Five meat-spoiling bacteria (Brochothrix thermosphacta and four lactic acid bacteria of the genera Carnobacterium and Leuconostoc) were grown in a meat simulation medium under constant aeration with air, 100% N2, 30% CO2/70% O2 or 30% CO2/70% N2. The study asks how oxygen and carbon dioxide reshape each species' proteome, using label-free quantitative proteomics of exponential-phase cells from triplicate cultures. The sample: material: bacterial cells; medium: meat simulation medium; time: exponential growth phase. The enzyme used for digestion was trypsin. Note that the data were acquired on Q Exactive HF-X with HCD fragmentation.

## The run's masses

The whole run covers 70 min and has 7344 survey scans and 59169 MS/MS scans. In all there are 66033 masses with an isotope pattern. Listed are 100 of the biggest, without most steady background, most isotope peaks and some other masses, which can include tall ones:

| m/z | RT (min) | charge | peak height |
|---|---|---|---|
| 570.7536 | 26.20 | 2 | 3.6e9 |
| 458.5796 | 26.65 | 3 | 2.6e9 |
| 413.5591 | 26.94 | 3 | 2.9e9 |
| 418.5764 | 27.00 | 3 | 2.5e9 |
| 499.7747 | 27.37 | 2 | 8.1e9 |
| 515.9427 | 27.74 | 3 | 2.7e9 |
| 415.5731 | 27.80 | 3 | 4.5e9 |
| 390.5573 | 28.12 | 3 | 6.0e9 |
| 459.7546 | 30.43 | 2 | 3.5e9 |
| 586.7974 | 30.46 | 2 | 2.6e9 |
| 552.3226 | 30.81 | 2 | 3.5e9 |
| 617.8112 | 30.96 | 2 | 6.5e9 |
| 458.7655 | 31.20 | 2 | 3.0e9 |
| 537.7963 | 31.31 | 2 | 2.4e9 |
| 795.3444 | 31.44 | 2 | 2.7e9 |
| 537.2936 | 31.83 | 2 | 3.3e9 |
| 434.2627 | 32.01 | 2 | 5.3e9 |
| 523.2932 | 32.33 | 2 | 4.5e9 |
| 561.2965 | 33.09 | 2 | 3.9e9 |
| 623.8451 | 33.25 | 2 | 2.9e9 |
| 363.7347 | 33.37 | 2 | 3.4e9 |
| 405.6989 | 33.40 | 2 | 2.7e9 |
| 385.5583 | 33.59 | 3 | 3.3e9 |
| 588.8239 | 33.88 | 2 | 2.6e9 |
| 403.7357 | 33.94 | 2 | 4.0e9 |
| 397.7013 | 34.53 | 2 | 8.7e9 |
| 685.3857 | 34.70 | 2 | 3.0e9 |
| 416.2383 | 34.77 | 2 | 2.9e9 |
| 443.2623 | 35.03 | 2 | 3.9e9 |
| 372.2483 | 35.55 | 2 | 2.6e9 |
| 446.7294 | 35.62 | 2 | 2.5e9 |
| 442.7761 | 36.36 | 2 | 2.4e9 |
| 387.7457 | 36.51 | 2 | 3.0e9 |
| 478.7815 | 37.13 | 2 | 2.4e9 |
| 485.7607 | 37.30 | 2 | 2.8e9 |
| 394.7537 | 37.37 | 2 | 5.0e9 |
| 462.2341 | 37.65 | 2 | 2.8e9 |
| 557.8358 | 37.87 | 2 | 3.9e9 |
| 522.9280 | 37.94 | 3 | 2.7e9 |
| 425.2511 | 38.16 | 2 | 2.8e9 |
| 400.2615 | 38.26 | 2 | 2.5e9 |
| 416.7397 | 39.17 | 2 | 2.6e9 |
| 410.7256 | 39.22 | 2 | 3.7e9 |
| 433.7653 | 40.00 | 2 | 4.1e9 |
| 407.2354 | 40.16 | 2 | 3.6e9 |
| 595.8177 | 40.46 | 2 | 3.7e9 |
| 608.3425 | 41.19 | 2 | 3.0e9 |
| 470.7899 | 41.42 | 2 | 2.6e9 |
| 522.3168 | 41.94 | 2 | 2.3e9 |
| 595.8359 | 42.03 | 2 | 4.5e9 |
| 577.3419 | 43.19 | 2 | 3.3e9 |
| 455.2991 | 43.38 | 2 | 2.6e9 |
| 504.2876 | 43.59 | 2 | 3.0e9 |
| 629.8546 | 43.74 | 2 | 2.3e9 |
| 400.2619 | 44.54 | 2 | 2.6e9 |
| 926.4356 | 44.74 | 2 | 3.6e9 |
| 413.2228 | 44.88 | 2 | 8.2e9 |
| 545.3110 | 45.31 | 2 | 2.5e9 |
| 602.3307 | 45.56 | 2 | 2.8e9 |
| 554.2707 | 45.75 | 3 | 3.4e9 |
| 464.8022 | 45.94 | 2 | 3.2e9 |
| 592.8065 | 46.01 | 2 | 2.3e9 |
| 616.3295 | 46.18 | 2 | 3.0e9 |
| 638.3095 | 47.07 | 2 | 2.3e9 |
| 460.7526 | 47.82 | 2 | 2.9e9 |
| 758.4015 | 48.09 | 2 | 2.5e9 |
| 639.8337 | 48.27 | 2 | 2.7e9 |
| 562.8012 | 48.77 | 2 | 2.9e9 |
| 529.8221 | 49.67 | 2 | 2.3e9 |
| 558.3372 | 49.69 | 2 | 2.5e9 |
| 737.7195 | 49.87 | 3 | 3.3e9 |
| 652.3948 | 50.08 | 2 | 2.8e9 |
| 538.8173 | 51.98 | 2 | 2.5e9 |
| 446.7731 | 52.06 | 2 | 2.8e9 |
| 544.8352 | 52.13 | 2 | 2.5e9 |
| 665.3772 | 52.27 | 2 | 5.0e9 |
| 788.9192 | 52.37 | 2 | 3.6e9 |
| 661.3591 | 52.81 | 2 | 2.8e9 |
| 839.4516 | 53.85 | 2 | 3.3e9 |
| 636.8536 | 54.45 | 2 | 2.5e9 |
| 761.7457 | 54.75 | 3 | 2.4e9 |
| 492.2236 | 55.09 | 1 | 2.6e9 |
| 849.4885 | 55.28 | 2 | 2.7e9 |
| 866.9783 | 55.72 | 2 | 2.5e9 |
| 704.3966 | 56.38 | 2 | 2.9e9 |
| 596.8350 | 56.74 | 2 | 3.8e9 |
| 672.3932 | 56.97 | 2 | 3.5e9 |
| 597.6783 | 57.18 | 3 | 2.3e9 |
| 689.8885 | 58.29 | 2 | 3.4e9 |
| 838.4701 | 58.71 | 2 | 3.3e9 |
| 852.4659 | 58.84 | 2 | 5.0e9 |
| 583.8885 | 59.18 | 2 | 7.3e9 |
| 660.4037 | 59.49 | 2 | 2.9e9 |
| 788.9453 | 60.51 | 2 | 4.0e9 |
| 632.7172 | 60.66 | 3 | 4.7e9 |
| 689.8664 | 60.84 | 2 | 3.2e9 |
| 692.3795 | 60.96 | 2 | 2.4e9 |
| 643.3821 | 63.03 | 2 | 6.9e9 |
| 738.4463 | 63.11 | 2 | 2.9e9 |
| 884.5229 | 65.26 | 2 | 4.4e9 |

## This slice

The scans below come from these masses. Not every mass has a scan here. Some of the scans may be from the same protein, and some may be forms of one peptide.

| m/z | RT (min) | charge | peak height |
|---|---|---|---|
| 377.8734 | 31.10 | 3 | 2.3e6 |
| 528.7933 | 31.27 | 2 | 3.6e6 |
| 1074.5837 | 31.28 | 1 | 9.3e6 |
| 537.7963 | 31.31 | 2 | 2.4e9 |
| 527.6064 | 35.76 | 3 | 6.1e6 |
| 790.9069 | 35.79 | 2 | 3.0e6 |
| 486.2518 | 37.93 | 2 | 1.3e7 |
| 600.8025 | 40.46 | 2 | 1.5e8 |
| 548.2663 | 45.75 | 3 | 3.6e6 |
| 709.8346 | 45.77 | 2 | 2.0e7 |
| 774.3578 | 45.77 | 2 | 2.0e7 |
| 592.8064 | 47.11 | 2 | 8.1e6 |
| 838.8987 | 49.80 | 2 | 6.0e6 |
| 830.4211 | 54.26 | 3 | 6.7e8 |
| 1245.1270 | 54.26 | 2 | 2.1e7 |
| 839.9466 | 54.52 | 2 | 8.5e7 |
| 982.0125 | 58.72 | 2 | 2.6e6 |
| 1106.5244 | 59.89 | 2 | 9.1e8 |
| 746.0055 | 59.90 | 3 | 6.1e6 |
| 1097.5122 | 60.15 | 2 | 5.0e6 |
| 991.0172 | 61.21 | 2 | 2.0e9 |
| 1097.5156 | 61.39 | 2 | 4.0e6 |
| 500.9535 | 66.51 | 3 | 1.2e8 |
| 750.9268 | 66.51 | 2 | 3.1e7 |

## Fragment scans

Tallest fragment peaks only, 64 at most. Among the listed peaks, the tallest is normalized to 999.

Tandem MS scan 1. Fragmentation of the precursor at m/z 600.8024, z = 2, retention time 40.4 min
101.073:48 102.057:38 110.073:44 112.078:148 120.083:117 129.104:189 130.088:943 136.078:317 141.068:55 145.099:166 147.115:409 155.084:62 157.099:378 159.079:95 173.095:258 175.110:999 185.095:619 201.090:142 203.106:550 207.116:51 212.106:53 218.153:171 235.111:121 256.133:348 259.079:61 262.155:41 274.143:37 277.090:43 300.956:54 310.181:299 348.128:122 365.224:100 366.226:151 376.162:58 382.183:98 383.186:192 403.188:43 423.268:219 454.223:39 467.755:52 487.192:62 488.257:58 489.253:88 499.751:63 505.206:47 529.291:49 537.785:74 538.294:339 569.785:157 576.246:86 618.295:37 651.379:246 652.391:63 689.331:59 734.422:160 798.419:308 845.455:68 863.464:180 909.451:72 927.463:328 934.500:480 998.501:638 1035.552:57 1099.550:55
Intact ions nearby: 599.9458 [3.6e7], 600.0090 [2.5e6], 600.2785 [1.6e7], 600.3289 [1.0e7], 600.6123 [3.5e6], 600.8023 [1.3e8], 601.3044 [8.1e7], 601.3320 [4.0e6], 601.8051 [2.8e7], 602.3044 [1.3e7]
Candidate sequences: {"TTAEM(+15.99)IDLYK": 0.99}
Protein: Enolase (eno, A0A1D2K5L8)
Peak identities: 102.057 (imm(E)), 129.104 (y1-H2O+), 130.088 (y1-NH3+), 136.078 (imm(Y)), 145.099 (internal TA-CO), 147.115 (y1+), 155.084 (internal TA-H2O), 173.095 (internal TA), 175.110 (a2+), 185.095 (b2-H2O+), 201.090 (internal AE), 203.106 (b2+), 256.133 (b3-H2O+), 259.079 (internal EM(+15.99)-H2O), 274.143 (b3+), 277.090 (internal EM(+15.99)), 310.181 (y2+), 348.128 (internal AEM(+15.99)), 376.162 (internal M(+15.99)ID), 403.188 (b4+), 423.268 (y3+), 467.755 (y8-CH4SO++), 499.751 (y8++), 505.206 (internal EM(+15.99)ID), 538.294 (y4+), 651.379 (y5+), 734.422 (y6-CH4SO+), 798.419 (y6+), 863.464 (y7-CH4SO+), 909.451 (y7-H2O+), 927.463 (y7+), 934.500 (y8-CH4SO+), 998.501 (y8+), 1035.552 (y9-CH4SO+), 1099.550 (y9+)

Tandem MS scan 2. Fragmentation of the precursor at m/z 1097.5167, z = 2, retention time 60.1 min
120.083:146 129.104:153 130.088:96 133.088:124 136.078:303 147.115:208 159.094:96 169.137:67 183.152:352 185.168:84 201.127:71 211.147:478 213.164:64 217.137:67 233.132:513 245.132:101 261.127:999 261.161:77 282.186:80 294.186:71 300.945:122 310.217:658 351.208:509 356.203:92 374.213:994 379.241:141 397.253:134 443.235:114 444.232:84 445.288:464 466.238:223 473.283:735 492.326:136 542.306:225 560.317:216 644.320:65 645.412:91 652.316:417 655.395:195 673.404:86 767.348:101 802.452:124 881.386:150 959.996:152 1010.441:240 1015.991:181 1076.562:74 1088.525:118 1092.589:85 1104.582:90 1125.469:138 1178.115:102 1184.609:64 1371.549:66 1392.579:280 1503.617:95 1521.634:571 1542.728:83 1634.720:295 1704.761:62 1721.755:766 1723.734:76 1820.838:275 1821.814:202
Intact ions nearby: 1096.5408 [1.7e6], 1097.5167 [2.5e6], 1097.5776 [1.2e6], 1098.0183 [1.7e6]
Candidate sequences: {"YPIVSIED(-18.01)GLDENDWDGFK": 0.85}
Protein: Enolase (eno, A0A1D2K5L8)
Peak identities: 120.083 (imm(F)), 129.104 (y1-H2O+), 130.088 (y1-NH3+), 136.078 (imm(Y)), 147.115 (y1+), 159.094 (imm(W)), 183.152 (internal PI-CO), 185.168 (internal IV-CO), 201.127 (internal SI), 211.147 (internal PI), 213.164 (internal IV), 233.132 (a2+), 261.127 (b2+), 294.186 (y2+), 310.217 (internal PIV), 351.208 (y3+), 356.203 (b3-H2O+), 374.213 (b3+), 397.253 (internal PIVS), 445.288 (a4+), 466.238 (y4+), 473.283 (b4+), 542.306 (b5-H2O+), 560.317 (b5+), 645.412 (a6+), 652.316 (y5+), 655.395 (b6-H2O+), 673.404 (b6+), 767.348 (y6+), 802.452 (b7+), 881.386 (y7+), 1010.441 (y8+), 1015.991 (y18++), 1125.469 (y9+), 1184.609 (b11+), 1392.579 (y12+), 1503.617 (y13-H2O+), 1521.634 (y13+), 1542.728 (b14+), 1634.720 (y14+), 1721.755 (y15+), 1820.838 (y16+)

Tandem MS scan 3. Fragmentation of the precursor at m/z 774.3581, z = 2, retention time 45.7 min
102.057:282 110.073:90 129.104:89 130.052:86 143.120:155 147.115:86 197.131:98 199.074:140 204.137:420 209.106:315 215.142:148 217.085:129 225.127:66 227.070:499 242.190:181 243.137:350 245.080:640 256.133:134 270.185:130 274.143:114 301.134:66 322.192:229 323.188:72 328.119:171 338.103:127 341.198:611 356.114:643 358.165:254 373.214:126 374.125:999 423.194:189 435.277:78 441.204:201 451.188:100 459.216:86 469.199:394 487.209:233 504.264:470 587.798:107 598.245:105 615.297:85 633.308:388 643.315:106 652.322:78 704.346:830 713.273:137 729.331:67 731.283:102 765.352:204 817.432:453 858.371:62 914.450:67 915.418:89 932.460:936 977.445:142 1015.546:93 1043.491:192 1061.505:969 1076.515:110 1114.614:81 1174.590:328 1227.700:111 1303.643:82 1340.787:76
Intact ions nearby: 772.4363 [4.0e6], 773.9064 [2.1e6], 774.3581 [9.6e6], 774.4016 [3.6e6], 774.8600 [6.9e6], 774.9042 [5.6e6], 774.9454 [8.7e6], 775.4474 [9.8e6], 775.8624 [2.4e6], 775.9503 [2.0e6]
Candidate sequences: {"EDELEDLAEYHGK": 0.99}
Protein: Enolase (eno, A0A1D2K5L8)
Peak identities: 102.057 (a1+), 110.073 (imm(H)), 129.104 (y1-H2O+), 147.115 (y1+), 204.137 (y2+), 215.142 (internal EL-CO), 217.085 (a2+), 225.127 (internal EL-H2O), 227.070 (b2-H2O+), 243.137 (internal EL), 245.080 (b2+), 301.134 (internal YH), 323.188 (y3-H2O+), 341.198 (y3+), 356.114 (b3-H2O+), 358.165 (internal DEL), 374.125 (b3+), 459.216 (a4+), 469.199 (b4-H2O+), 487.209 (b4+), 504.264 (y4+), 587.798 (y10++), 598.245 (b5-H2O+), 615.297 (y5-H2O+), 633.308 (y5+), 643.315 (y11-H2O++), 652.322 (y11++), 704.346 (y6+), 713.273 (b6-H2O+), 731.283 (b6+), 765.352 (precursor-H2O++), 817.432 (y7+), 914.450 (y8-H2O+), 932.460 (y8+), 1043.491 (y9-H2O+), 1061.505 (y9+), 1174.590 (y10+), 1303.643 (y11+)

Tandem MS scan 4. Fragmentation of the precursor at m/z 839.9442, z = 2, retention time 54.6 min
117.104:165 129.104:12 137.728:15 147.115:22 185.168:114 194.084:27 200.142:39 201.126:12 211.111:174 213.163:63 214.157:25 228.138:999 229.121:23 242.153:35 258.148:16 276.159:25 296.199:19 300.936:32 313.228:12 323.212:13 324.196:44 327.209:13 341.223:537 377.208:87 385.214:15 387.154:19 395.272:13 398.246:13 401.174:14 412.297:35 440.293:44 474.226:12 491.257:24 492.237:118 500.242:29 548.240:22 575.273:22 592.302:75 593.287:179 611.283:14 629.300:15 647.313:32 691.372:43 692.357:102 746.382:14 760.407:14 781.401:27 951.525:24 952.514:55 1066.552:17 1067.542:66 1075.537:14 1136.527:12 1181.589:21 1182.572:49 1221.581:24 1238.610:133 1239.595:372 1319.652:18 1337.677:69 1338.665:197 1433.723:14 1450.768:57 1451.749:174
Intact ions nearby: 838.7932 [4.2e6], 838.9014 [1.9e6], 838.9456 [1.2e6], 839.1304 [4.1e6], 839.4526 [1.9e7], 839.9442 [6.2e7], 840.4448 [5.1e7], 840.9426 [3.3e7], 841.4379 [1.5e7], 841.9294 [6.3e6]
Candidate sequences: {"VQLVGDDLFVTN(+0.98)TEK": 0.98}
Protein: Enolase (eno, A0A1D2K5L8)
Peak identities: 129.104 (y1-H2O+), 147.115 (y1+), 185.168 (internal LV-CO), 200.142 (a2+), 201.126 (internal VT), 211.111 (b2-NH3+), 213.163 (internal LV), 214.157 (internal QL-CO), 228.138 (b2+), 229.121 (internal DL), 242.153 (internal QL), 258.148 (y2-H2O+), 276.159 (y2+), 313.228 (a3+), 323.212 (b3-H2O+), 324.196 (b3-NH3+), 341.223 (b3+), 377.208 (y3+), 385.214 (internal LVGD), 387.154 (internal VGDD), 398.246 (internal QLVG), 401.174 (internal GDDL), 412.297 (a4+), 440.293 (b4+), 474.226 (y4-H2O+), 492.237 (y4+), 575.273 (y5-H2O+), 593.287 (y5+), 692.357 (y6+), 781.401 (y14-H2O++), 952.514 (y8+), 1067.542 (y9+), 1182.572 (y10+), 1221.581 (y11-H2O+), 1239.595 (y11+), 1338.665 (y12+), 1451.749 (y13+)

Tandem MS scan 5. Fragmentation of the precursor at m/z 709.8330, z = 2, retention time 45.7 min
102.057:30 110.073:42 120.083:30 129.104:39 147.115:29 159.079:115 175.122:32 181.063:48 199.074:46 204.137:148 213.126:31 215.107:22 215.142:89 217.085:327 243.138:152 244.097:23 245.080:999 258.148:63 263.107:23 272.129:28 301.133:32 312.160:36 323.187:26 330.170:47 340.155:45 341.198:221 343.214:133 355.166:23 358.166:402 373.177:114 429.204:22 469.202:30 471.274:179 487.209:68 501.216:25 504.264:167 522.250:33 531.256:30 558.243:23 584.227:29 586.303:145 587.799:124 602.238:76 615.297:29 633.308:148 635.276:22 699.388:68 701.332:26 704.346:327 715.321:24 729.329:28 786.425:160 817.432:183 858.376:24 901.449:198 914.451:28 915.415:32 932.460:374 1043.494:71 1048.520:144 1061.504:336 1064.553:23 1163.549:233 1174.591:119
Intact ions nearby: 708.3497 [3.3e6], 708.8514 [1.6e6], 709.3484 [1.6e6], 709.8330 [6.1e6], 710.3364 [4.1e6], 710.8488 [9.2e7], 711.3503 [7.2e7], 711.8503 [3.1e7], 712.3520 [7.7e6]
Relative to scan 3, this peptide measures about 129.05 Da lighter. The two peak together, so the shorter may have broken off the longer in the ion source. Recurring here: scan 3's y4+, y5+, y6+, y7+, y8+, y9+, y10+ and y10++. Shifted by that mass: that scan's b3+ to 245.080 (b2+ here), b4+ to 358.166 (b3+ here), b6+ to 602.238 (b5+ here).
Candidate sequences: {"DELEDLAEYHGK": 0.99}
Protein: Enolase (eno, A0A1D2K5L8)
Peak identities: 102.057 (imm(E)), 110.073 (imm(H)), 129.104 (y1-H2O+), 147.115 (y1+), 204.137 (y2+), 215.142 (internal EL-CO), 217.085 (a2+), 243.138 (internal EL), 245.080 (b2+), 301.133 (internal YH), 323.187 (y3-H2O+), 330.170 (a3+), 340.155 (b3-H2O+), 341.198 (y3+), 358.166 (b3+), 429.204 (internal EDLA), 469.202 (b4-H2O+), 487.209 (b4+), 501.216 (internal AEYH), 504.264 (y4+), 522.250 (y9-H2O++), 531.256 (y9++), 584.227 (b5-H2O+), 587.799 (y10++), 602.238 (b5+), 615.297 (y5-H2O+), 633.308 (y5+), 704.346 (y6+), 715.321 (b6+), 817.432 (y7+), 914.451 (y8-H2O+), 915.415 (b8+), 932.460 (y8+), 1043.494 (y9-H2O+), 1061.504 (y9+), 1174.591 (y10+)

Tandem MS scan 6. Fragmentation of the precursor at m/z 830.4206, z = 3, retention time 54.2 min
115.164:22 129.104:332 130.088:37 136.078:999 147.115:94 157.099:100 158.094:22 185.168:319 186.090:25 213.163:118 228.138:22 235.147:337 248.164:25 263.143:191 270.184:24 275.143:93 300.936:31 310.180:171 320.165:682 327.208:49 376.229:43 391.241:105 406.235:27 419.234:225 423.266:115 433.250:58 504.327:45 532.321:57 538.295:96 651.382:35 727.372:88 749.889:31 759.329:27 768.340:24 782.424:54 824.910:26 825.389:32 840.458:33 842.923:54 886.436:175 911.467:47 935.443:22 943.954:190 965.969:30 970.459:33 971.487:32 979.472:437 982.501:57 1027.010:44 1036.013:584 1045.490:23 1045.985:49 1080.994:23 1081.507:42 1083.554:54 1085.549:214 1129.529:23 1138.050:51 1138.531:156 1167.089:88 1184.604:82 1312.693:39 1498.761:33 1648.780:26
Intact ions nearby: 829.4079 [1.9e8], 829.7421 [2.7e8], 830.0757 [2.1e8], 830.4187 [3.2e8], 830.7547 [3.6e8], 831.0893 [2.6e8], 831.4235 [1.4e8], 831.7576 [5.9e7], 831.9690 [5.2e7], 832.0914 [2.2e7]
Relative to scan 1, this peptide measures about 1288.65 Da heavier. Recurring here: scan 1's y1+, y2+, y3+, y4+ and y5+.
Candidate sequences: {"GVYVLADSGEGEKTTAEMIDLYK": 0.99}
Protein: Enolase (eno, A0A1D2K5L8)
Peak identities: 129.104 (a2+), 130.088 (y1-NH3+), 136.078 (imm(Y)), 147.115 (y1+), 157.099 (b2+), 185.168 (internal VL-CO), 213.163 (internal VL), 235.147 (internal VY-CO), 263.143 (internal VY), 310.180 (y2+), 320.165 (b3+), 376.229 (internal YVL), 391.241 (a4+), 406.235 (y3-NH3+), 419.234 (b4+), 423.266 (y3+), 504.327 (a5+), 532.321 (b5+), 538.295 (y4+), 651.382 (y5+), 749.889 (y13++), 782.424 (y6+), 842.923 (y15++), 886.436 (y16++), 911.467 (y7+), 935.443 (y17-NH3++), 943.954 (y17++), 970.459 (y18-H2O++), 979.472 (y18++), 982.501 (y8+), 1027.010 (y19-H2O++), 1036.013 (y19++), 1083.554 (y9+), 1085.549 (y20++), 1167.089 (y21++), 1184.604 (y10+), 1312.693 (y11+), 1498.761 (y13+)

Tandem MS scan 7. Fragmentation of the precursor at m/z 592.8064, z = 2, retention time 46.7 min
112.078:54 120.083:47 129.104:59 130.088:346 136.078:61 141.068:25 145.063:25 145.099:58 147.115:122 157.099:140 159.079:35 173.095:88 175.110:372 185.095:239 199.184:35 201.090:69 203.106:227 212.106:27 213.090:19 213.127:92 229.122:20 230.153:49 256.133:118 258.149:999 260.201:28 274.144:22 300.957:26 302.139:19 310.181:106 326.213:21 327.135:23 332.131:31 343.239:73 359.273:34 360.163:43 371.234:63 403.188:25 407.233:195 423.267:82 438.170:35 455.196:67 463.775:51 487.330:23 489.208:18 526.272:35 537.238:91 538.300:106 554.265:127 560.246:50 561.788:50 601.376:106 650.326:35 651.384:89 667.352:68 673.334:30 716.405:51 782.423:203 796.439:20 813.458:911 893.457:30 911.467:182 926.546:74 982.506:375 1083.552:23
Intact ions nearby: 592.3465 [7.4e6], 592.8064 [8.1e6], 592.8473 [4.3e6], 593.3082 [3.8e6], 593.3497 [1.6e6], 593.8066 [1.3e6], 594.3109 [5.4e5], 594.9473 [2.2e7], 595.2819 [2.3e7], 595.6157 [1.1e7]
Against scan 1, the neutral mass is about 15.99 Da lighter. The peaks in common include scan 1's b2+, b3+, b4+, y1+, y2+, y3+, y4+ and y5+. Moved by the same mass: scan 1's y6+ to 782.423, y7+ to 911.467, y8+ to 982.506, y9+ to 1083.552.
Candidate sequences: {"TTAEMIDLYK": 0.99}
Protein: Enolase (eno, A0A1D2K5L8)
Peak identities: 129.104 (y1-H2O+), 130.088 (y1-NH3+), 136.078 (imm(Y)), 147.115 (y1+), 175.110 (a2+), 185.095 (b2-H2O+), 203.106 (b2+), 256.133 (b3-H2O+), 274.144 (b3+), 302.139 (internal TAE), 310.181 (y2+), 332.131 (internal AEM), 360.163 (internal MID), 403.188 (b4+), 423.267 (y3+), 489.208 (internal EMID), 538.300 (y4+), 651.384 (y5+), 782.423 (y6+), 893.457 (y7-H2O+), 911.467 (y7+), 982.506 (y8+), 1083.552 (y9+)

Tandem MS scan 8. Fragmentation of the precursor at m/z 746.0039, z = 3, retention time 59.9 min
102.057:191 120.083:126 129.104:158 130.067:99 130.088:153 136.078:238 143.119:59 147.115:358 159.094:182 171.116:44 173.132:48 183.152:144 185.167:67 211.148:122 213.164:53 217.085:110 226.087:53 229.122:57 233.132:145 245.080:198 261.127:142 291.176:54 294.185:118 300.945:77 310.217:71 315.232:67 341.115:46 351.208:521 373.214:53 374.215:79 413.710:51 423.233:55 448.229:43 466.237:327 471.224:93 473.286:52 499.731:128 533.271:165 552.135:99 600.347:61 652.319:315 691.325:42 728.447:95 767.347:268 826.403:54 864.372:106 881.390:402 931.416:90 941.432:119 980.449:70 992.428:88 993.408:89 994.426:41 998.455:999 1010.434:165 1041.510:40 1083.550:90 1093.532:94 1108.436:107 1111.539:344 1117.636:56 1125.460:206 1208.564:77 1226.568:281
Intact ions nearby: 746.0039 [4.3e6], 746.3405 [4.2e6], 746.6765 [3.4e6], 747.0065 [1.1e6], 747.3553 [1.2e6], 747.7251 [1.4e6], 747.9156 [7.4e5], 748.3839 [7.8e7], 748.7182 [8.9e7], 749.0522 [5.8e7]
Compared with scan 2, this peptide measures about 41.97 Da heavier. The peaks in common include scan 2's y2+, y3+, y4+, y5+, y6+, y7+, y8+ and y9+. Shifted by that mass: that scan's b11+ to 1226.568.
Candidate sequences: {"YPIVSIEDGLDENDWDGFK and an aluminium ion in place of three protons (+23.958 Da), position not fixed by the fragments": 0.85, "PYIVSIEDGLDENDWDGFK plus an aluminium ion in place of three protons (+23.958 Da), site not determined": 0.05}
Protein: Enolase (eno, A0A1D2K5L8)
Peak identities for the first candidate: 102.057 (imm(E)), 120.083 (imm(F)), 129.104 (y1-H2O+), 130.088 (y1-NH3+), 136.078 (imm(Y)), 143.119 (internal GL-CO), 147.115 (y1+), 159.094 (imm(W)), 171.116 (internal GL), 183.152 (internal PI-CO), 185.167 (internal IV-CO), 211.148 (internal PI), 213.164 (internal IV), 217.085 (internal DE-CO), 229.122 (internal LD), 233.132 (a2+), 245.080 (internal DE), 261.127 (b2+), 294.185 (y2+), 310.217 (internal PIV), 351.208 (y3+), 374.215 (b3+), 448.229 (y4-H2O+), 466.237 (y4+), 473.286 (b4+), 652.319 (y5+), 767.347 (y6+), 826.403 (b7+), 864.372 (y7-NH3+), 881.390 (y7+), 941.432 (b8+), 980.449 (b9-H2O+), 992.428 (y8-H2O+), 993.408 (y8-NH3+), 998.455 (b9+), 1010.434 (y8+), 1083.550 (a10+), 1093.532 (b10-H2O+), 1108.436 (y9-NH3+), 1111.539 (b10+), 1125.460 (y9+), 1208.564 (b11-H2O+), 1226.568 (b11+)

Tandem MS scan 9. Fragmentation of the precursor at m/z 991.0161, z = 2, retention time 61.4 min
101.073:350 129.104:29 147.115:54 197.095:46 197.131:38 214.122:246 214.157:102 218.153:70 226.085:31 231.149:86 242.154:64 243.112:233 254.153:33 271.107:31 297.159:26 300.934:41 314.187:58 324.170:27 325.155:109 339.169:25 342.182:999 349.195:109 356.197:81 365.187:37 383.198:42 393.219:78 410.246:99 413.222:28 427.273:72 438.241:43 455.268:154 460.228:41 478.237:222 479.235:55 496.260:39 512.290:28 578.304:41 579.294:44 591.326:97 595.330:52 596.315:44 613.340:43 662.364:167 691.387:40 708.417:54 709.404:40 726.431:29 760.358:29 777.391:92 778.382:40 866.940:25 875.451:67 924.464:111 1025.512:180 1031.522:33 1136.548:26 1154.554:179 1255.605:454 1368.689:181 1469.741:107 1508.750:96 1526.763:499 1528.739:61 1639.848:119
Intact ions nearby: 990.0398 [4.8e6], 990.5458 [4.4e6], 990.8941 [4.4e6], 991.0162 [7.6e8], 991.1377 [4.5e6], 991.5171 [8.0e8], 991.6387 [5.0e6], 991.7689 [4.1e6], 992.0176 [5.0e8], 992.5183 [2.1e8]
Candidate sequences: {"VNQIGTLTETFDAIEMAK": 0.99}
Protein: Enolase (eno, A0A1D2K5L8)
Peak identities: 101.073 (imm(Q)), 129.104 (y1-H2O+), 147.115 (y1+), 197.095 (b2-NH3+), 214.122 (b2+), 214.157 (internal QI-CO), 218.153 (y2+), 242.154 (internal QI), 243.112 (internal NQ), 314.187 (a3+), 324.170 (b3-H2O+), 325.155 (b3-NH3+), 342.182 (b3+), 349.195 (y3+), 356.197 (internal NQI), 413.222 (internal NQIG), 427.273 (a4+), 438.241 (b4-NH3+), 455.268 (b4+), 460.228 (y4-H2O+), 478.237 (y4+), 512.290 (b5+), 591.326 (y5+), 595.330 (b6-H2O+), 596.315 (b6-NH3+), 613.340 (b6+), 662.364 (y6+), 708.417 (b7-H2O+), 709.404 (b7-NH3+), 726.431 (b7+), 760.358 (y7-NH3+), 777.391 (y7+), 875.451 (y16-H2O++), 924.464 (y8+), 1025.512 (y9+), 1136.548 (y10-H2O+), 1154.554 (y10+), 1255.605 (y11+), 1368.689 (y12+), 1469.741 (y13+), 1508.750 (y14-H2O+), 1526.763 (y14+), 1639.848 (y15+)

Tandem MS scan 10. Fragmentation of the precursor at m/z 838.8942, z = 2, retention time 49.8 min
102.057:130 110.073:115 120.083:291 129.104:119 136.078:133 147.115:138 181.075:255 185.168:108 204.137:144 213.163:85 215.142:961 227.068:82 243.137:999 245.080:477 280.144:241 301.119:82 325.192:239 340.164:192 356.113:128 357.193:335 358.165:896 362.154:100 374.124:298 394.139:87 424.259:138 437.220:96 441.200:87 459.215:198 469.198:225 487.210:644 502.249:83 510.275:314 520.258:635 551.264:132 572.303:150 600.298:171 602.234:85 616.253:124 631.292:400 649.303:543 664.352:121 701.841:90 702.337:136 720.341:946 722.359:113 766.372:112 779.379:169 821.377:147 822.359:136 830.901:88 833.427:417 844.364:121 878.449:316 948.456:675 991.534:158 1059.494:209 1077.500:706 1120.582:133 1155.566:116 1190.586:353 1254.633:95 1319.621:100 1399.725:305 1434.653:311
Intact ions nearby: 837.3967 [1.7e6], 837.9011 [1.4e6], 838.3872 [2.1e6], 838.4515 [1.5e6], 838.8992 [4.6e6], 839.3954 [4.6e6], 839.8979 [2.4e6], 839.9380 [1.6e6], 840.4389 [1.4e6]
Against scan 3, the neutral mass is about 129.07 Da heavier. Recurring here: that scan's y1+ and y2+. Shifted by that mass: scan 3's y6+ to 833.427 (y7+ here), y9+ to 1190.586 (y10+ here).
Candidate sequences: {"IEDELEDLAEYH(+15.99)GK": 0.90}
Protein: Enolase (eno, A0A1D2K5L8)
Peak identities: 102.057 (imm(E)), 110.073 (imm(H)), 129.104 (y1-H2O+), 136.078 (imm(Y)), 147.115 (y1+), 204.137 (y2+), 215.142 (a2+), 227.068 (internal ED-H2O), 243.137 (b2+), 245.080 (internal ED), 340.164 (y3-NH3+), 356.113 (internal EDE-H2O), 357.193 (y3+), 358.165 (b3+), 374.124 (internal EDE), 459.215 (a4+), 469.198 (b4-H2O+), 487.210 (b4+), 502.249 (y4-H2O+), 520.258 (y4+), 572.303 (a5+), 600.298 (b5+), 631.292 (y5-H2O+), 649.303 (y5+), 702.337 (y6-H2O+), 720.341 (y6+), 833.427 (y7+), 844.364 (b7+), 948.456 (y8+), 1059.494 (y9-H2O+), 1077.500 (y9+), 1190.586 (y10+), 1319.621 (y11+), 1434.653 (y12+)

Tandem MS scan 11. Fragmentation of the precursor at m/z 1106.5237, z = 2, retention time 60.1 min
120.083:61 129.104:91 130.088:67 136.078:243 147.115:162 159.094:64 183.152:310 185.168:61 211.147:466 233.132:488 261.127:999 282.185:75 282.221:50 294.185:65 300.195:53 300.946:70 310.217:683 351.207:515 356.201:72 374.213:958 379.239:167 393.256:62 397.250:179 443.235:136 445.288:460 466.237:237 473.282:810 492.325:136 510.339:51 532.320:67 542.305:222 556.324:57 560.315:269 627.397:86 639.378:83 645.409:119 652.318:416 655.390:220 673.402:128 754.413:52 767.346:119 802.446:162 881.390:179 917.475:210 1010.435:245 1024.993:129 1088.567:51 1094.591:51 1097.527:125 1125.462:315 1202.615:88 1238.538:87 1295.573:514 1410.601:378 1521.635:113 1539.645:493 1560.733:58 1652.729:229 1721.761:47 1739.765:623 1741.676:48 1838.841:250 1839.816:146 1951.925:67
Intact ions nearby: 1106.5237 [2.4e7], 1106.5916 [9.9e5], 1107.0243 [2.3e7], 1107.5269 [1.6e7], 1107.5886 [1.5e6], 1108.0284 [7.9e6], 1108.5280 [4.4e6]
Against scan 2, this peptide measures about 18.01 Da heavier. The peaks in common include scan 2's y2+, y3+, y4+, y5+, y6+, y7+, y8+ and y9+. Moved by the same mass: scan 2's b11+ to 1202.615, b14+ to 1560.733, y12+ to 1410.601, y13+ to 1539.645, y14+ to 1652.729.
Candidate sequences: {"YPIVSIEDGLDENDWDGFK": 0.99}
Protein: Enolase (eno, A0A1D2K5L8)
Peak identities: 120.083 (imm(F)), 129.104 (y1-H2O+), 130.088 (y1-NH3+), 136.078 (imm(Y)), 147.115 (y1+), 159.094 (imm(W)), 183.152 (internal PI-CO), 211.147 (internal PI), 233.132 (a2+), 261.127 (b2+), 282.185 (internal IVS-H2O), 294.185 (y2+), 300.195 (internal IVS), 310.217 (internal PIV), 351.207 (y3+), 356.201 (b3-H2O+), 374.213 (b3+), 397.250 (internal PIVS), 445.288 (a4+), 466.237 (y4+), 473.282 (b4+), 510.339 (internal PIVSI), 532.320 (a5+), 542.305 (b5-H2O+), 560.315 (b5+), 639.378 (internal PIVSIE), 645.409 (a6+), 652.318 (y5+), 655.390 (b6-H2O+), 673.402 (b6+), 767.346 (y6+), 802.446 (b7+), 881.390 (y7+), 917.475 (b8+), 1010.435 (y8+), 1024.993 (y18++), 1097.527 (precursor-H2O++), 1125.462 (y9+), 1202.615 (b11+), 1295.573 (y11+), 1410.601 (y12+), 1521.635 (y13-H2O+), 1539.645 (y13+), 1560.733 (b14+), 1652.729 (y14+), 1721.761 (y15-H2O+), 1739.765 (y15+), 1838.841 (y16+), 1951.925 (y17+)

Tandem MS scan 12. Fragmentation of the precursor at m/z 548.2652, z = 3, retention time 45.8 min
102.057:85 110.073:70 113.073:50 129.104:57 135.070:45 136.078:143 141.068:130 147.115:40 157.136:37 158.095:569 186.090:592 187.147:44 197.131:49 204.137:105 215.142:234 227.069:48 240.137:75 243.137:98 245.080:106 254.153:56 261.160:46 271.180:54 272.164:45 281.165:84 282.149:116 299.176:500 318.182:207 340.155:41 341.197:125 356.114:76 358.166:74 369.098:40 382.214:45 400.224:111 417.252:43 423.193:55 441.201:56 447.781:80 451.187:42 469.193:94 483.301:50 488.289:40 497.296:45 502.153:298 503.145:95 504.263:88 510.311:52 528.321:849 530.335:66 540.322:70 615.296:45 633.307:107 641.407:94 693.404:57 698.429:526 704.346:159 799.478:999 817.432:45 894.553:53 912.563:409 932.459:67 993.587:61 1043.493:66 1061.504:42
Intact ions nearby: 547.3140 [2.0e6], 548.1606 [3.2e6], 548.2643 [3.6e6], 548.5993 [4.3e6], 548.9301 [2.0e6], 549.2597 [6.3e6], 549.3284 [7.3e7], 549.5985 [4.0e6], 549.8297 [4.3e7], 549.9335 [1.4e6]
Candidate sequences: no peptide assigned

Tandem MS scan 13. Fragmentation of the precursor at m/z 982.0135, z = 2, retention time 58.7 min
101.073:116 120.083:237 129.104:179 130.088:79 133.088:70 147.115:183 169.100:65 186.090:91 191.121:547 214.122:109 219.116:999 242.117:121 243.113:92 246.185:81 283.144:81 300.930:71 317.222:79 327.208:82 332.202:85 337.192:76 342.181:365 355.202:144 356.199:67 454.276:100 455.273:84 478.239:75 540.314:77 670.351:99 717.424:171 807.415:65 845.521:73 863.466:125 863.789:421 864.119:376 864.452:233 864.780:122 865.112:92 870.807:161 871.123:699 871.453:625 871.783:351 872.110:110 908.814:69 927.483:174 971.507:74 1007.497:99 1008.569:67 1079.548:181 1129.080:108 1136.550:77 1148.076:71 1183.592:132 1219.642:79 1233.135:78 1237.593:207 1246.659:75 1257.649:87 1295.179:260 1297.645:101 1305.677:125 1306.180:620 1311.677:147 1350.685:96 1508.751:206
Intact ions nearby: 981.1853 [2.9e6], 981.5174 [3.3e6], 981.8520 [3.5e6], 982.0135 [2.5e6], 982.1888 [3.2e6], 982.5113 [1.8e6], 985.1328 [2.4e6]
Candidate sequences: {"VNQIGTLTET(-18.01)FDAIEMAK": 0.40, "VNQIGTLTETFD(-18.01)AIEMAK": 0.35}
Protein: Enolase (eno, A0A1D2K5L8), if the peptide is right
Peak identities for the first candidate: 101.073 (imm(Q)), 120.083 (imm(F)), 129.104 (y1-H2O+), 130.088 (y1-NH3+), 147.115 (y1+), 214.122 (b2+), 342.181 (b3+), 455.273 (b4+), 478.239 (y4+), 1007.497 (y9+), 1136.550 (y10+), 1237.593 (y11+), 1350.685 (y12+), 1508.751 (y14+)

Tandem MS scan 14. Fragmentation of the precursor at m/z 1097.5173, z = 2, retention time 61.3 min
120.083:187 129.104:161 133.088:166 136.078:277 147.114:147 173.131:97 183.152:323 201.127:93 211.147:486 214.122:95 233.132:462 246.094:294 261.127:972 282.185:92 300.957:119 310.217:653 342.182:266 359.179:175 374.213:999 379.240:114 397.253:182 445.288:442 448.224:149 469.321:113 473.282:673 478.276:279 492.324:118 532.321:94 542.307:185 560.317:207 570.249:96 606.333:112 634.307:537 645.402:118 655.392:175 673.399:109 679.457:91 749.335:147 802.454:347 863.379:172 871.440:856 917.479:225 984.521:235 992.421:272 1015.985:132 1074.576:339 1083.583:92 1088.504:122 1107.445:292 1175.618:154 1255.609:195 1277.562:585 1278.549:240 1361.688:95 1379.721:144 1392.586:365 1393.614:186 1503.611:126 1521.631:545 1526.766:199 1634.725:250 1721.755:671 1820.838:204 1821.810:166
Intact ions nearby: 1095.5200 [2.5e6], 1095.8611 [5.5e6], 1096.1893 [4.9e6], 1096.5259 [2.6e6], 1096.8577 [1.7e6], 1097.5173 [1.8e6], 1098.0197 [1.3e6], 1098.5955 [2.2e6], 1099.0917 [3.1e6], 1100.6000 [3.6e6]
The same precursor as scan 2. A modification may sit on another residue here, which would move the fragments between the two sites. Recurring here: scan 2's b5+, b6+, y1+, y12+, y13+, y14+, y15+ and y18++.
Candidate sequences: {"YPIVSIEDGLDENDWD(-18.01)GFK": 0.85}
Protein: Enolase (eno, A0A1D2K5L8)
Peak identities: 120.083 (imm(F)), 129.104 (y1-H2O+), 136.078 (imm(Y)), 147.114 (y1+), 173.131 (internal SI-CO), 183.152 (internal PI-CO), 201.127 (internal SI), 211.147 (internal PI), 233.132 (a2+), 261.127 (b2+), 310.217 (internal PIV), 374.213 (b3+), 397.253 (internal PIVS), 445.288 (a4+), 448.224 (y4+), 473.282 (b4+), 532.321 (a5+), 542.307 (b5-H2O+), 560.317 (b5+), 634.307 (y5+), 645.402 (a6+), 655.392 (b6-H2O+), 673.399 (b6+), 749.335 (y6+), 863.379 (y7+), 917.479 (b8+), 992.421 (y8+), 1015.985 (y18++), 1088.504 (precursor-H2O++), 1107.445 (y9+), 1277.562 (y11+), 1392.586 (y12+), 1503.611 (y13-H2O+), 1521.631 (y13+), 1634.725 (y14+), 1721.755 (y15+)

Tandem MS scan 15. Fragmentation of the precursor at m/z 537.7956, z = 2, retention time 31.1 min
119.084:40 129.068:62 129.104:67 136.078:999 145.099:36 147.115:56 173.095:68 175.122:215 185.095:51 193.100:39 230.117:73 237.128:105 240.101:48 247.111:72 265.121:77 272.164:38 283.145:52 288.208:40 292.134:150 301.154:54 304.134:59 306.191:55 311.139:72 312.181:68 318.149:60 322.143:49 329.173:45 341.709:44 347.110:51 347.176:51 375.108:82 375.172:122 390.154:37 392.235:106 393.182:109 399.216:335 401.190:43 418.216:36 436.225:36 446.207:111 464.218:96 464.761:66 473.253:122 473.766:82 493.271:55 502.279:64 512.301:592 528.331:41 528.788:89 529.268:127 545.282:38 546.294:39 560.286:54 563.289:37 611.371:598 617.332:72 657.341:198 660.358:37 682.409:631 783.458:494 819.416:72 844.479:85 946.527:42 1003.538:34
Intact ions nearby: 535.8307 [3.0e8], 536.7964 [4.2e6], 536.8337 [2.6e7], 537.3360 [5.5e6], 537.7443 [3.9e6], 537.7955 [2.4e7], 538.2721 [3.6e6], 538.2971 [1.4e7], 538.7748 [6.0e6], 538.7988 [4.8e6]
Candidate sequences: {"AGYTAVISHR": 0.99}
Protein: Enolase (eno, A0A1D2K5L8)
Peak identities: 129.068 (b2+), 136.078 (imm(Y)), 145.099 (internal TA-CO), 173.095 (internal TA), 175.122 (y1+), 237.128 (internal YT-CO), 247.111 (internal YT-H2O), 265.121 (internal YT), 272.164 (internal TAV), 292.134 (b3+), 304.134 (internal GYT-H2O), 306.191 (y5++), 312.181 (y2+), 322.143 (internal GYT), 341.709 (y6++), 375.172 (b4-H2O+), 392.235 (y7++), 393.182 (b4+), 399.216 (y3+), 436.225 (a5+), 446.207 (b5-H2O+), 464.218 (b5+), 464.761 (y8-H2O++), 473.766 (y8++), 493.271 (y9-H2O++), 502.279 (y9++), 512.301 (y4+), 528.788 (precursor-H2O++), 545.282 (b6-H2O+), 563.289 (b6+), 611.371 (y5+), 682.409 (y6+), 783.458 (y7+), 946.527 (y8+), 1003.538 (y9+)

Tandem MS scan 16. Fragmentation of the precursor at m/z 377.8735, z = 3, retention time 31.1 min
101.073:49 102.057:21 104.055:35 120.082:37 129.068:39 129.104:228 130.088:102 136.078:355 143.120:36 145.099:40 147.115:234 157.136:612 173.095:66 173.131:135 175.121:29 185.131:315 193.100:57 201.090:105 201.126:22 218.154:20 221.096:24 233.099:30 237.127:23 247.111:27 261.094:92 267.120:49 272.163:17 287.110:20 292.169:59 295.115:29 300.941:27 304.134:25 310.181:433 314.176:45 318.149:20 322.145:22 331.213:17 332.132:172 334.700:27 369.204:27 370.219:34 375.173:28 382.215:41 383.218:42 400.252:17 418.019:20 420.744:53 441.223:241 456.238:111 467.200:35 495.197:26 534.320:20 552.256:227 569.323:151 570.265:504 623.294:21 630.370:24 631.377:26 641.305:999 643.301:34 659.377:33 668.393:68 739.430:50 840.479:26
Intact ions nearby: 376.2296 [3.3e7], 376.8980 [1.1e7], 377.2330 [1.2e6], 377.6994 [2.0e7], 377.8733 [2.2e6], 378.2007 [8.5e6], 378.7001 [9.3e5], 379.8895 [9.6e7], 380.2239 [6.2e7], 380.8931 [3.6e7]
Relative to scan 15, this peptide measures about 57.02 Da heavier. Shared peaks include scan 15's b2+ and y1+. Moved by the same mass, divided by the ion's charge: that scan's y2+ to 369.204, y3+ to 456.238, y4+ to 569.323, y5+ to 668.393, y5++ to 334.700.
Candidate sequences: {"AGYTAVISH(+57.02)R": 0.75}
Protein: Enolase (eno, A0A1D2K5L8), if the peptide is right
Peak identities: 101.073 (a2+), 129.068 (b2+), 136.078 (imm(Y)), 175.121 (y1+), 334.700 (y5++), 369.204 (y2+), 370.219 (y6++), 375.173 (b4-H2O+), 420.744 (y7++), 456.238 (y3+), 569.323 (y4+), 668.393 (y5+), 739.430 (y6+), 840.479 (y7+)

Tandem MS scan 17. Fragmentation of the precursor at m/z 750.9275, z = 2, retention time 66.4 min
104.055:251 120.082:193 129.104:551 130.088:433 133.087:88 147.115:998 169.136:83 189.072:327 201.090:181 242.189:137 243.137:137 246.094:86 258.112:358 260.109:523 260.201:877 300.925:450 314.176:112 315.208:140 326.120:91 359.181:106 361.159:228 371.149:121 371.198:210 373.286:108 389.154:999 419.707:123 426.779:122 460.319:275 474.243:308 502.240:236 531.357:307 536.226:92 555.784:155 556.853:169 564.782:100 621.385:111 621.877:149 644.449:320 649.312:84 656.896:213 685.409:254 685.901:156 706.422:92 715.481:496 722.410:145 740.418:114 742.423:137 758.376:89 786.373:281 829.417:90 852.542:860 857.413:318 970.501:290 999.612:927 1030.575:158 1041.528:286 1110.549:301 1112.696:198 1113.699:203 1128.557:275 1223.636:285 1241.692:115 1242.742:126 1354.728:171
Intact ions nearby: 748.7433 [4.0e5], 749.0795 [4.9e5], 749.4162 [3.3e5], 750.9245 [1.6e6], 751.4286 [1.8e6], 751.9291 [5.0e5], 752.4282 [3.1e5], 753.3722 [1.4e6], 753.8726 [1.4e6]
Candidate sequences: {"MGAEIFHALASILK": 0.99}
Protein: Enolase (eno, A0A1D2K5L8)
Peak identities: 104.055 (imm(M)), 120.082 (imm(F)), 129.104 (y1-H2O+), 130.088 (y1-NH3+), 147.115 (y1+), 189.072 (b2+), 201.090 (internal AE), 242.189 (y2-H2O+), 243.137 (internal EI), 258.112 (internal GAE), 260.109 (b3+), 260.201 (y2+), 314.176 (internal AEI), 361.159 (a4+), 371.198 (internal GAEI), 373.286 (y3+), 389.154 (b4+), 460.319 (y4+), 474.243 (a5+), 502.240 (b5+), 531.357 (y5+), 555.784 (b11-H2O++), 556.853 (y10++), 564.782 (b11++), 644.449 (y6+), 649.312 (b6+), 656.896 (y12++), 685.409 (y13++), 715.481 (y7+), 758.376 (a7+), 786.373 (b7+), 829.417 (a8+), 852.542 (y8+), 857.413 (b8+), 970.501 (b9+), 999.612 (y9+), 1041.528 (b10+), 1110.549 (b11-H2O+), 1112.696 (y10+), 1113.699 (y10+ isotope), 1128.557 (b11+), 1223.636 (b12-H2O+), 1354.728 (b13+)

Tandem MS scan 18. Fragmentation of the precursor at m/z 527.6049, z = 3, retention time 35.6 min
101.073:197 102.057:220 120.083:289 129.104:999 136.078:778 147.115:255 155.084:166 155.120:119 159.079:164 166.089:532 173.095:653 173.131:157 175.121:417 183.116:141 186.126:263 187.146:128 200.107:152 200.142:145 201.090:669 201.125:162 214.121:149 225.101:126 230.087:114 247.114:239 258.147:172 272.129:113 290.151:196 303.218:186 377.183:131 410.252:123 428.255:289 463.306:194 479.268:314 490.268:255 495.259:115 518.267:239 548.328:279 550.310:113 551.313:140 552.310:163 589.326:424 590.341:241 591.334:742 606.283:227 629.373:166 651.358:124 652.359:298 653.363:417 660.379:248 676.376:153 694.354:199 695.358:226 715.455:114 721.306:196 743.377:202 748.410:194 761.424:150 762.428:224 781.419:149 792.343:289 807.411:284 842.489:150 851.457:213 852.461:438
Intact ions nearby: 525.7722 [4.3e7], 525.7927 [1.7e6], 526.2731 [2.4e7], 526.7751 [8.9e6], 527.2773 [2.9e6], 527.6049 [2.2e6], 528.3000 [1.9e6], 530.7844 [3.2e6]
Candidate sequences: {"EKGVYVLADSGEGEK": 0.90}
Protein: Enolase (eno, A0A1D2K5L8)
Peak identities: 102.057 (a1+), 129.104 (y1-H2O+), 136.078 (imm(Y)), 147.115 (y1+), 258.147 (b2+), 479.268 (b9-H2O++), 606.283 (y6+), 676.376 (b6+), 721.306 (y7+), 792.343 (y8+), 842.489 (b8-H2O+)

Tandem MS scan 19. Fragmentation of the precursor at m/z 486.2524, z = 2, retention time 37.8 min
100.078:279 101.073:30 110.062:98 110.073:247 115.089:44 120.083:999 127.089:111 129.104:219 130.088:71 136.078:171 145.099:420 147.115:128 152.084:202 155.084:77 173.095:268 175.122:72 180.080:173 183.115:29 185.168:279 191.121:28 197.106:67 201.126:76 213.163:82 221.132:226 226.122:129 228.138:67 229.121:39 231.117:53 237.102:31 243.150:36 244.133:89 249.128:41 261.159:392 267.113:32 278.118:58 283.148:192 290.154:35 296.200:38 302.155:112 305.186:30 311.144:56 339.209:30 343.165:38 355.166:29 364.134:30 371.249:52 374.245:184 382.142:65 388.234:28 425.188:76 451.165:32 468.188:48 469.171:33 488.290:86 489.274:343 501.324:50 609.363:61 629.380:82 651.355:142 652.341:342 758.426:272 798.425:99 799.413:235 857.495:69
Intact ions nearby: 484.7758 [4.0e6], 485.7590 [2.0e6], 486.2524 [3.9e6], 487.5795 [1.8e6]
Candidate sequences: {"ATFYN(+0.98)INK": 0.98}
Protein: Enolase (eno, A0A1D2K5L8)
Peak identities: 120.083 (imm(F)), 129.104 (y1-H2O+), 130.088 (y1-NH3+), 136.078 (imm(Y)), 145.099 (a2+), 147.115 (y1+), 155.084 (b2-H2O+), 173.095 (b2+), 201.126 (internal N(+0.98)I-CO), 221.132 (internal TF-CO), 228.138 (internal IN), 229.121 (internal N(+0.98)I), 231.117 (internal TF-H2O), 243.150 (y2-H2O+), 244.133 (y2-NH3+), 249.128 (internal TF), 261.159 (y2+), 283.148 (internal FY-CO), 302.155 (b3-H2O+), 311.144 (internal FY), 343.165 (internal N(+0.98)IN), 374.245 (y3+), 489.274 (y4+), 652.341 (y5+), 799.413 (y6+)

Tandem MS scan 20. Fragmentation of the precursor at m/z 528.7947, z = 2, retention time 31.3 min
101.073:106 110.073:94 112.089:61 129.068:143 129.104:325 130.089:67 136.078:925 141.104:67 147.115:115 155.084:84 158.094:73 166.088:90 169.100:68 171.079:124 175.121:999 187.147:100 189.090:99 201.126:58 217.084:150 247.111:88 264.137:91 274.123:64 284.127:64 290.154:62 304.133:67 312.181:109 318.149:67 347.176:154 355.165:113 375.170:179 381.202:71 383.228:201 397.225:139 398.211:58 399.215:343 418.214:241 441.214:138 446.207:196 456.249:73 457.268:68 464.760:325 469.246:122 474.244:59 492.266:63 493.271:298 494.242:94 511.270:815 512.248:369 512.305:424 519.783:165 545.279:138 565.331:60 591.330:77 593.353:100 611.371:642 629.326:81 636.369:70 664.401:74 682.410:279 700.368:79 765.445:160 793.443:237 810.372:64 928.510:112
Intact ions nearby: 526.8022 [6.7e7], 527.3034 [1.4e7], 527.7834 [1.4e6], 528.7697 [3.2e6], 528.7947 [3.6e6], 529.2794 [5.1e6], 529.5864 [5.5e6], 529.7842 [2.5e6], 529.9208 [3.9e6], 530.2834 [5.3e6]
Against scan 15, the neutral mass is about 18.00 Da lighter. Recurring here: scan 15's b2+, y1+, y2+, y3+, y4+, y5+ and y6+. Shifted by that mass, divided by the ion's charge: that scan's b4+ to 375.170, b5+ to 446.207, b6+ to 545.279, y7+ to 765.445, y7++ to 383.228.
Candidate sequences: {"AGYT(-18.01)AVISHR": 0.90}
Protein: Enolase (eno, A0A1D2K5L8)
Peak identities: 101.073 (a2+), 110.073 (imm(H)), 112.089 (imm(R-NH3)), 129.068 (b2+), 136.078 (imm(Y)), 155.084 (internal T(-18.01)A), 158.094 (y1-NH3+), 175.121 (y1+), 201.126 (internal IS), 247.111 (internal YT(-18.01)), 264.137 (a3+), 274.123 (b3-H2O+), 304.133 (internal GYT(-18.01)), 312.181 (y2+), 318.149 (internal YT(-18.01)A), 347.176 (a4+), 375.170 (b4+), 381.202 (y3-H2O+), 383.228 (y7++), 399.215 (y3+), 418.214 (a5+), 446.207 (b5+), 456.249 (y8-NH3++), 464.760 (y8++), 493.271 (y9++), 512.305 (y4+), 519.783 (precursor-H2O++), 545.279 (b6+), 593.353 (y5-H2O+), 611.371 (y5+), 664.401 (y6-H2O+), 682.410 (y6+), 765.445 (y7+), 928.510 (y8+)

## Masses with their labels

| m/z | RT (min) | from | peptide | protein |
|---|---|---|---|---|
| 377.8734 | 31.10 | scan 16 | AGYTAVISH(+57.02)R (uncertain) | eno, if the peptide is right |
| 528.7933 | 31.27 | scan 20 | AGYT(-18.01)AVISHR | eno |
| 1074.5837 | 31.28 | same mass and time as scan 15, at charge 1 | AGYTAVISHR | eno |
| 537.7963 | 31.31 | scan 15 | AGYTAVISHR | eno |
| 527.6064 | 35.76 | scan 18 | EKGVYVLADSGEGEK | eno |
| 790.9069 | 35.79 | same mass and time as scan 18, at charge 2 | EKGVYVLADSGEGEK | eno |
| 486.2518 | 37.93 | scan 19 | ATFYN(+0.98)INK | eno |
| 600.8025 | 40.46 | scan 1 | TTAEM(+15.99)IDLYK | eno |
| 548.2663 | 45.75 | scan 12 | unlabelled | - |
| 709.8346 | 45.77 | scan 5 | DELEDLAEYHGK | eno |
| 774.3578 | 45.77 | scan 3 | EDELEDLAEYHGK | eno |
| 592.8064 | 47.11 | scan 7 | TTAEMIDLYK | eno |
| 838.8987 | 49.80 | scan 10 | IEDELEDLAEYH(+15.99)GK | eno |
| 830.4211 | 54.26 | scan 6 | GVYVLADSGEGEKTTAEMIDLYK | eno |
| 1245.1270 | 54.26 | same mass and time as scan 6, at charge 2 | GVYVLADSGEGEKTTAEMIDLYK | eno |
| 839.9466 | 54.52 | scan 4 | VQLVGDDLFVTN(+0.98)TEK | eno |
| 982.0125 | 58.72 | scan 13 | VNQIGTLTET(-18.01)FDAIEMAK (only a guess) | eno, if the peptide is right |
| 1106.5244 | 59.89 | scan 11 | YPIVSIEDGLDENDWDGFK | eno |
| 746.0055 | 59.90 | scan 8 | YPIVSIEDGLDENDWDGFK with an aluminium ion in place of three protons (+23.958 Da); the site is not settled | eno |
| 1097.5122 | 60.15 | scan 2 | YPIVSIED(-18.01)GLDENDWDGFK | eno |
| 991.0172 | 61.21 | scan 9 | VNQIGTLTETFDAIEMAK | eno |
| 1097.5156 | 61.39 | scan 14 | YPIVSIEDGLDENDWD(-18.01)GFK | eno |
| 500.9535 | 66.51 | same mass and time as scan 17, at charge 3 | MGAEIFHALASILK | eno |
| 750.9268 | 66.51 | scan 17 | MGAEIFHALASILK | eno |

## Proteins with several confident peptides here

- Scans 1, 2, 3, 4, 5, 6, 7, 8, 9, 10, 11, 14, 15, 17, 18, 19 and 20: 12 peptides of Enolase (eno, A0A1D2K5L8). These scans cover residues 181-194, 252-276, 282-300, 310-324, 341-358, 360-369 and 410-431 of its 431 residues. Scans 13 and 16 may belong here too.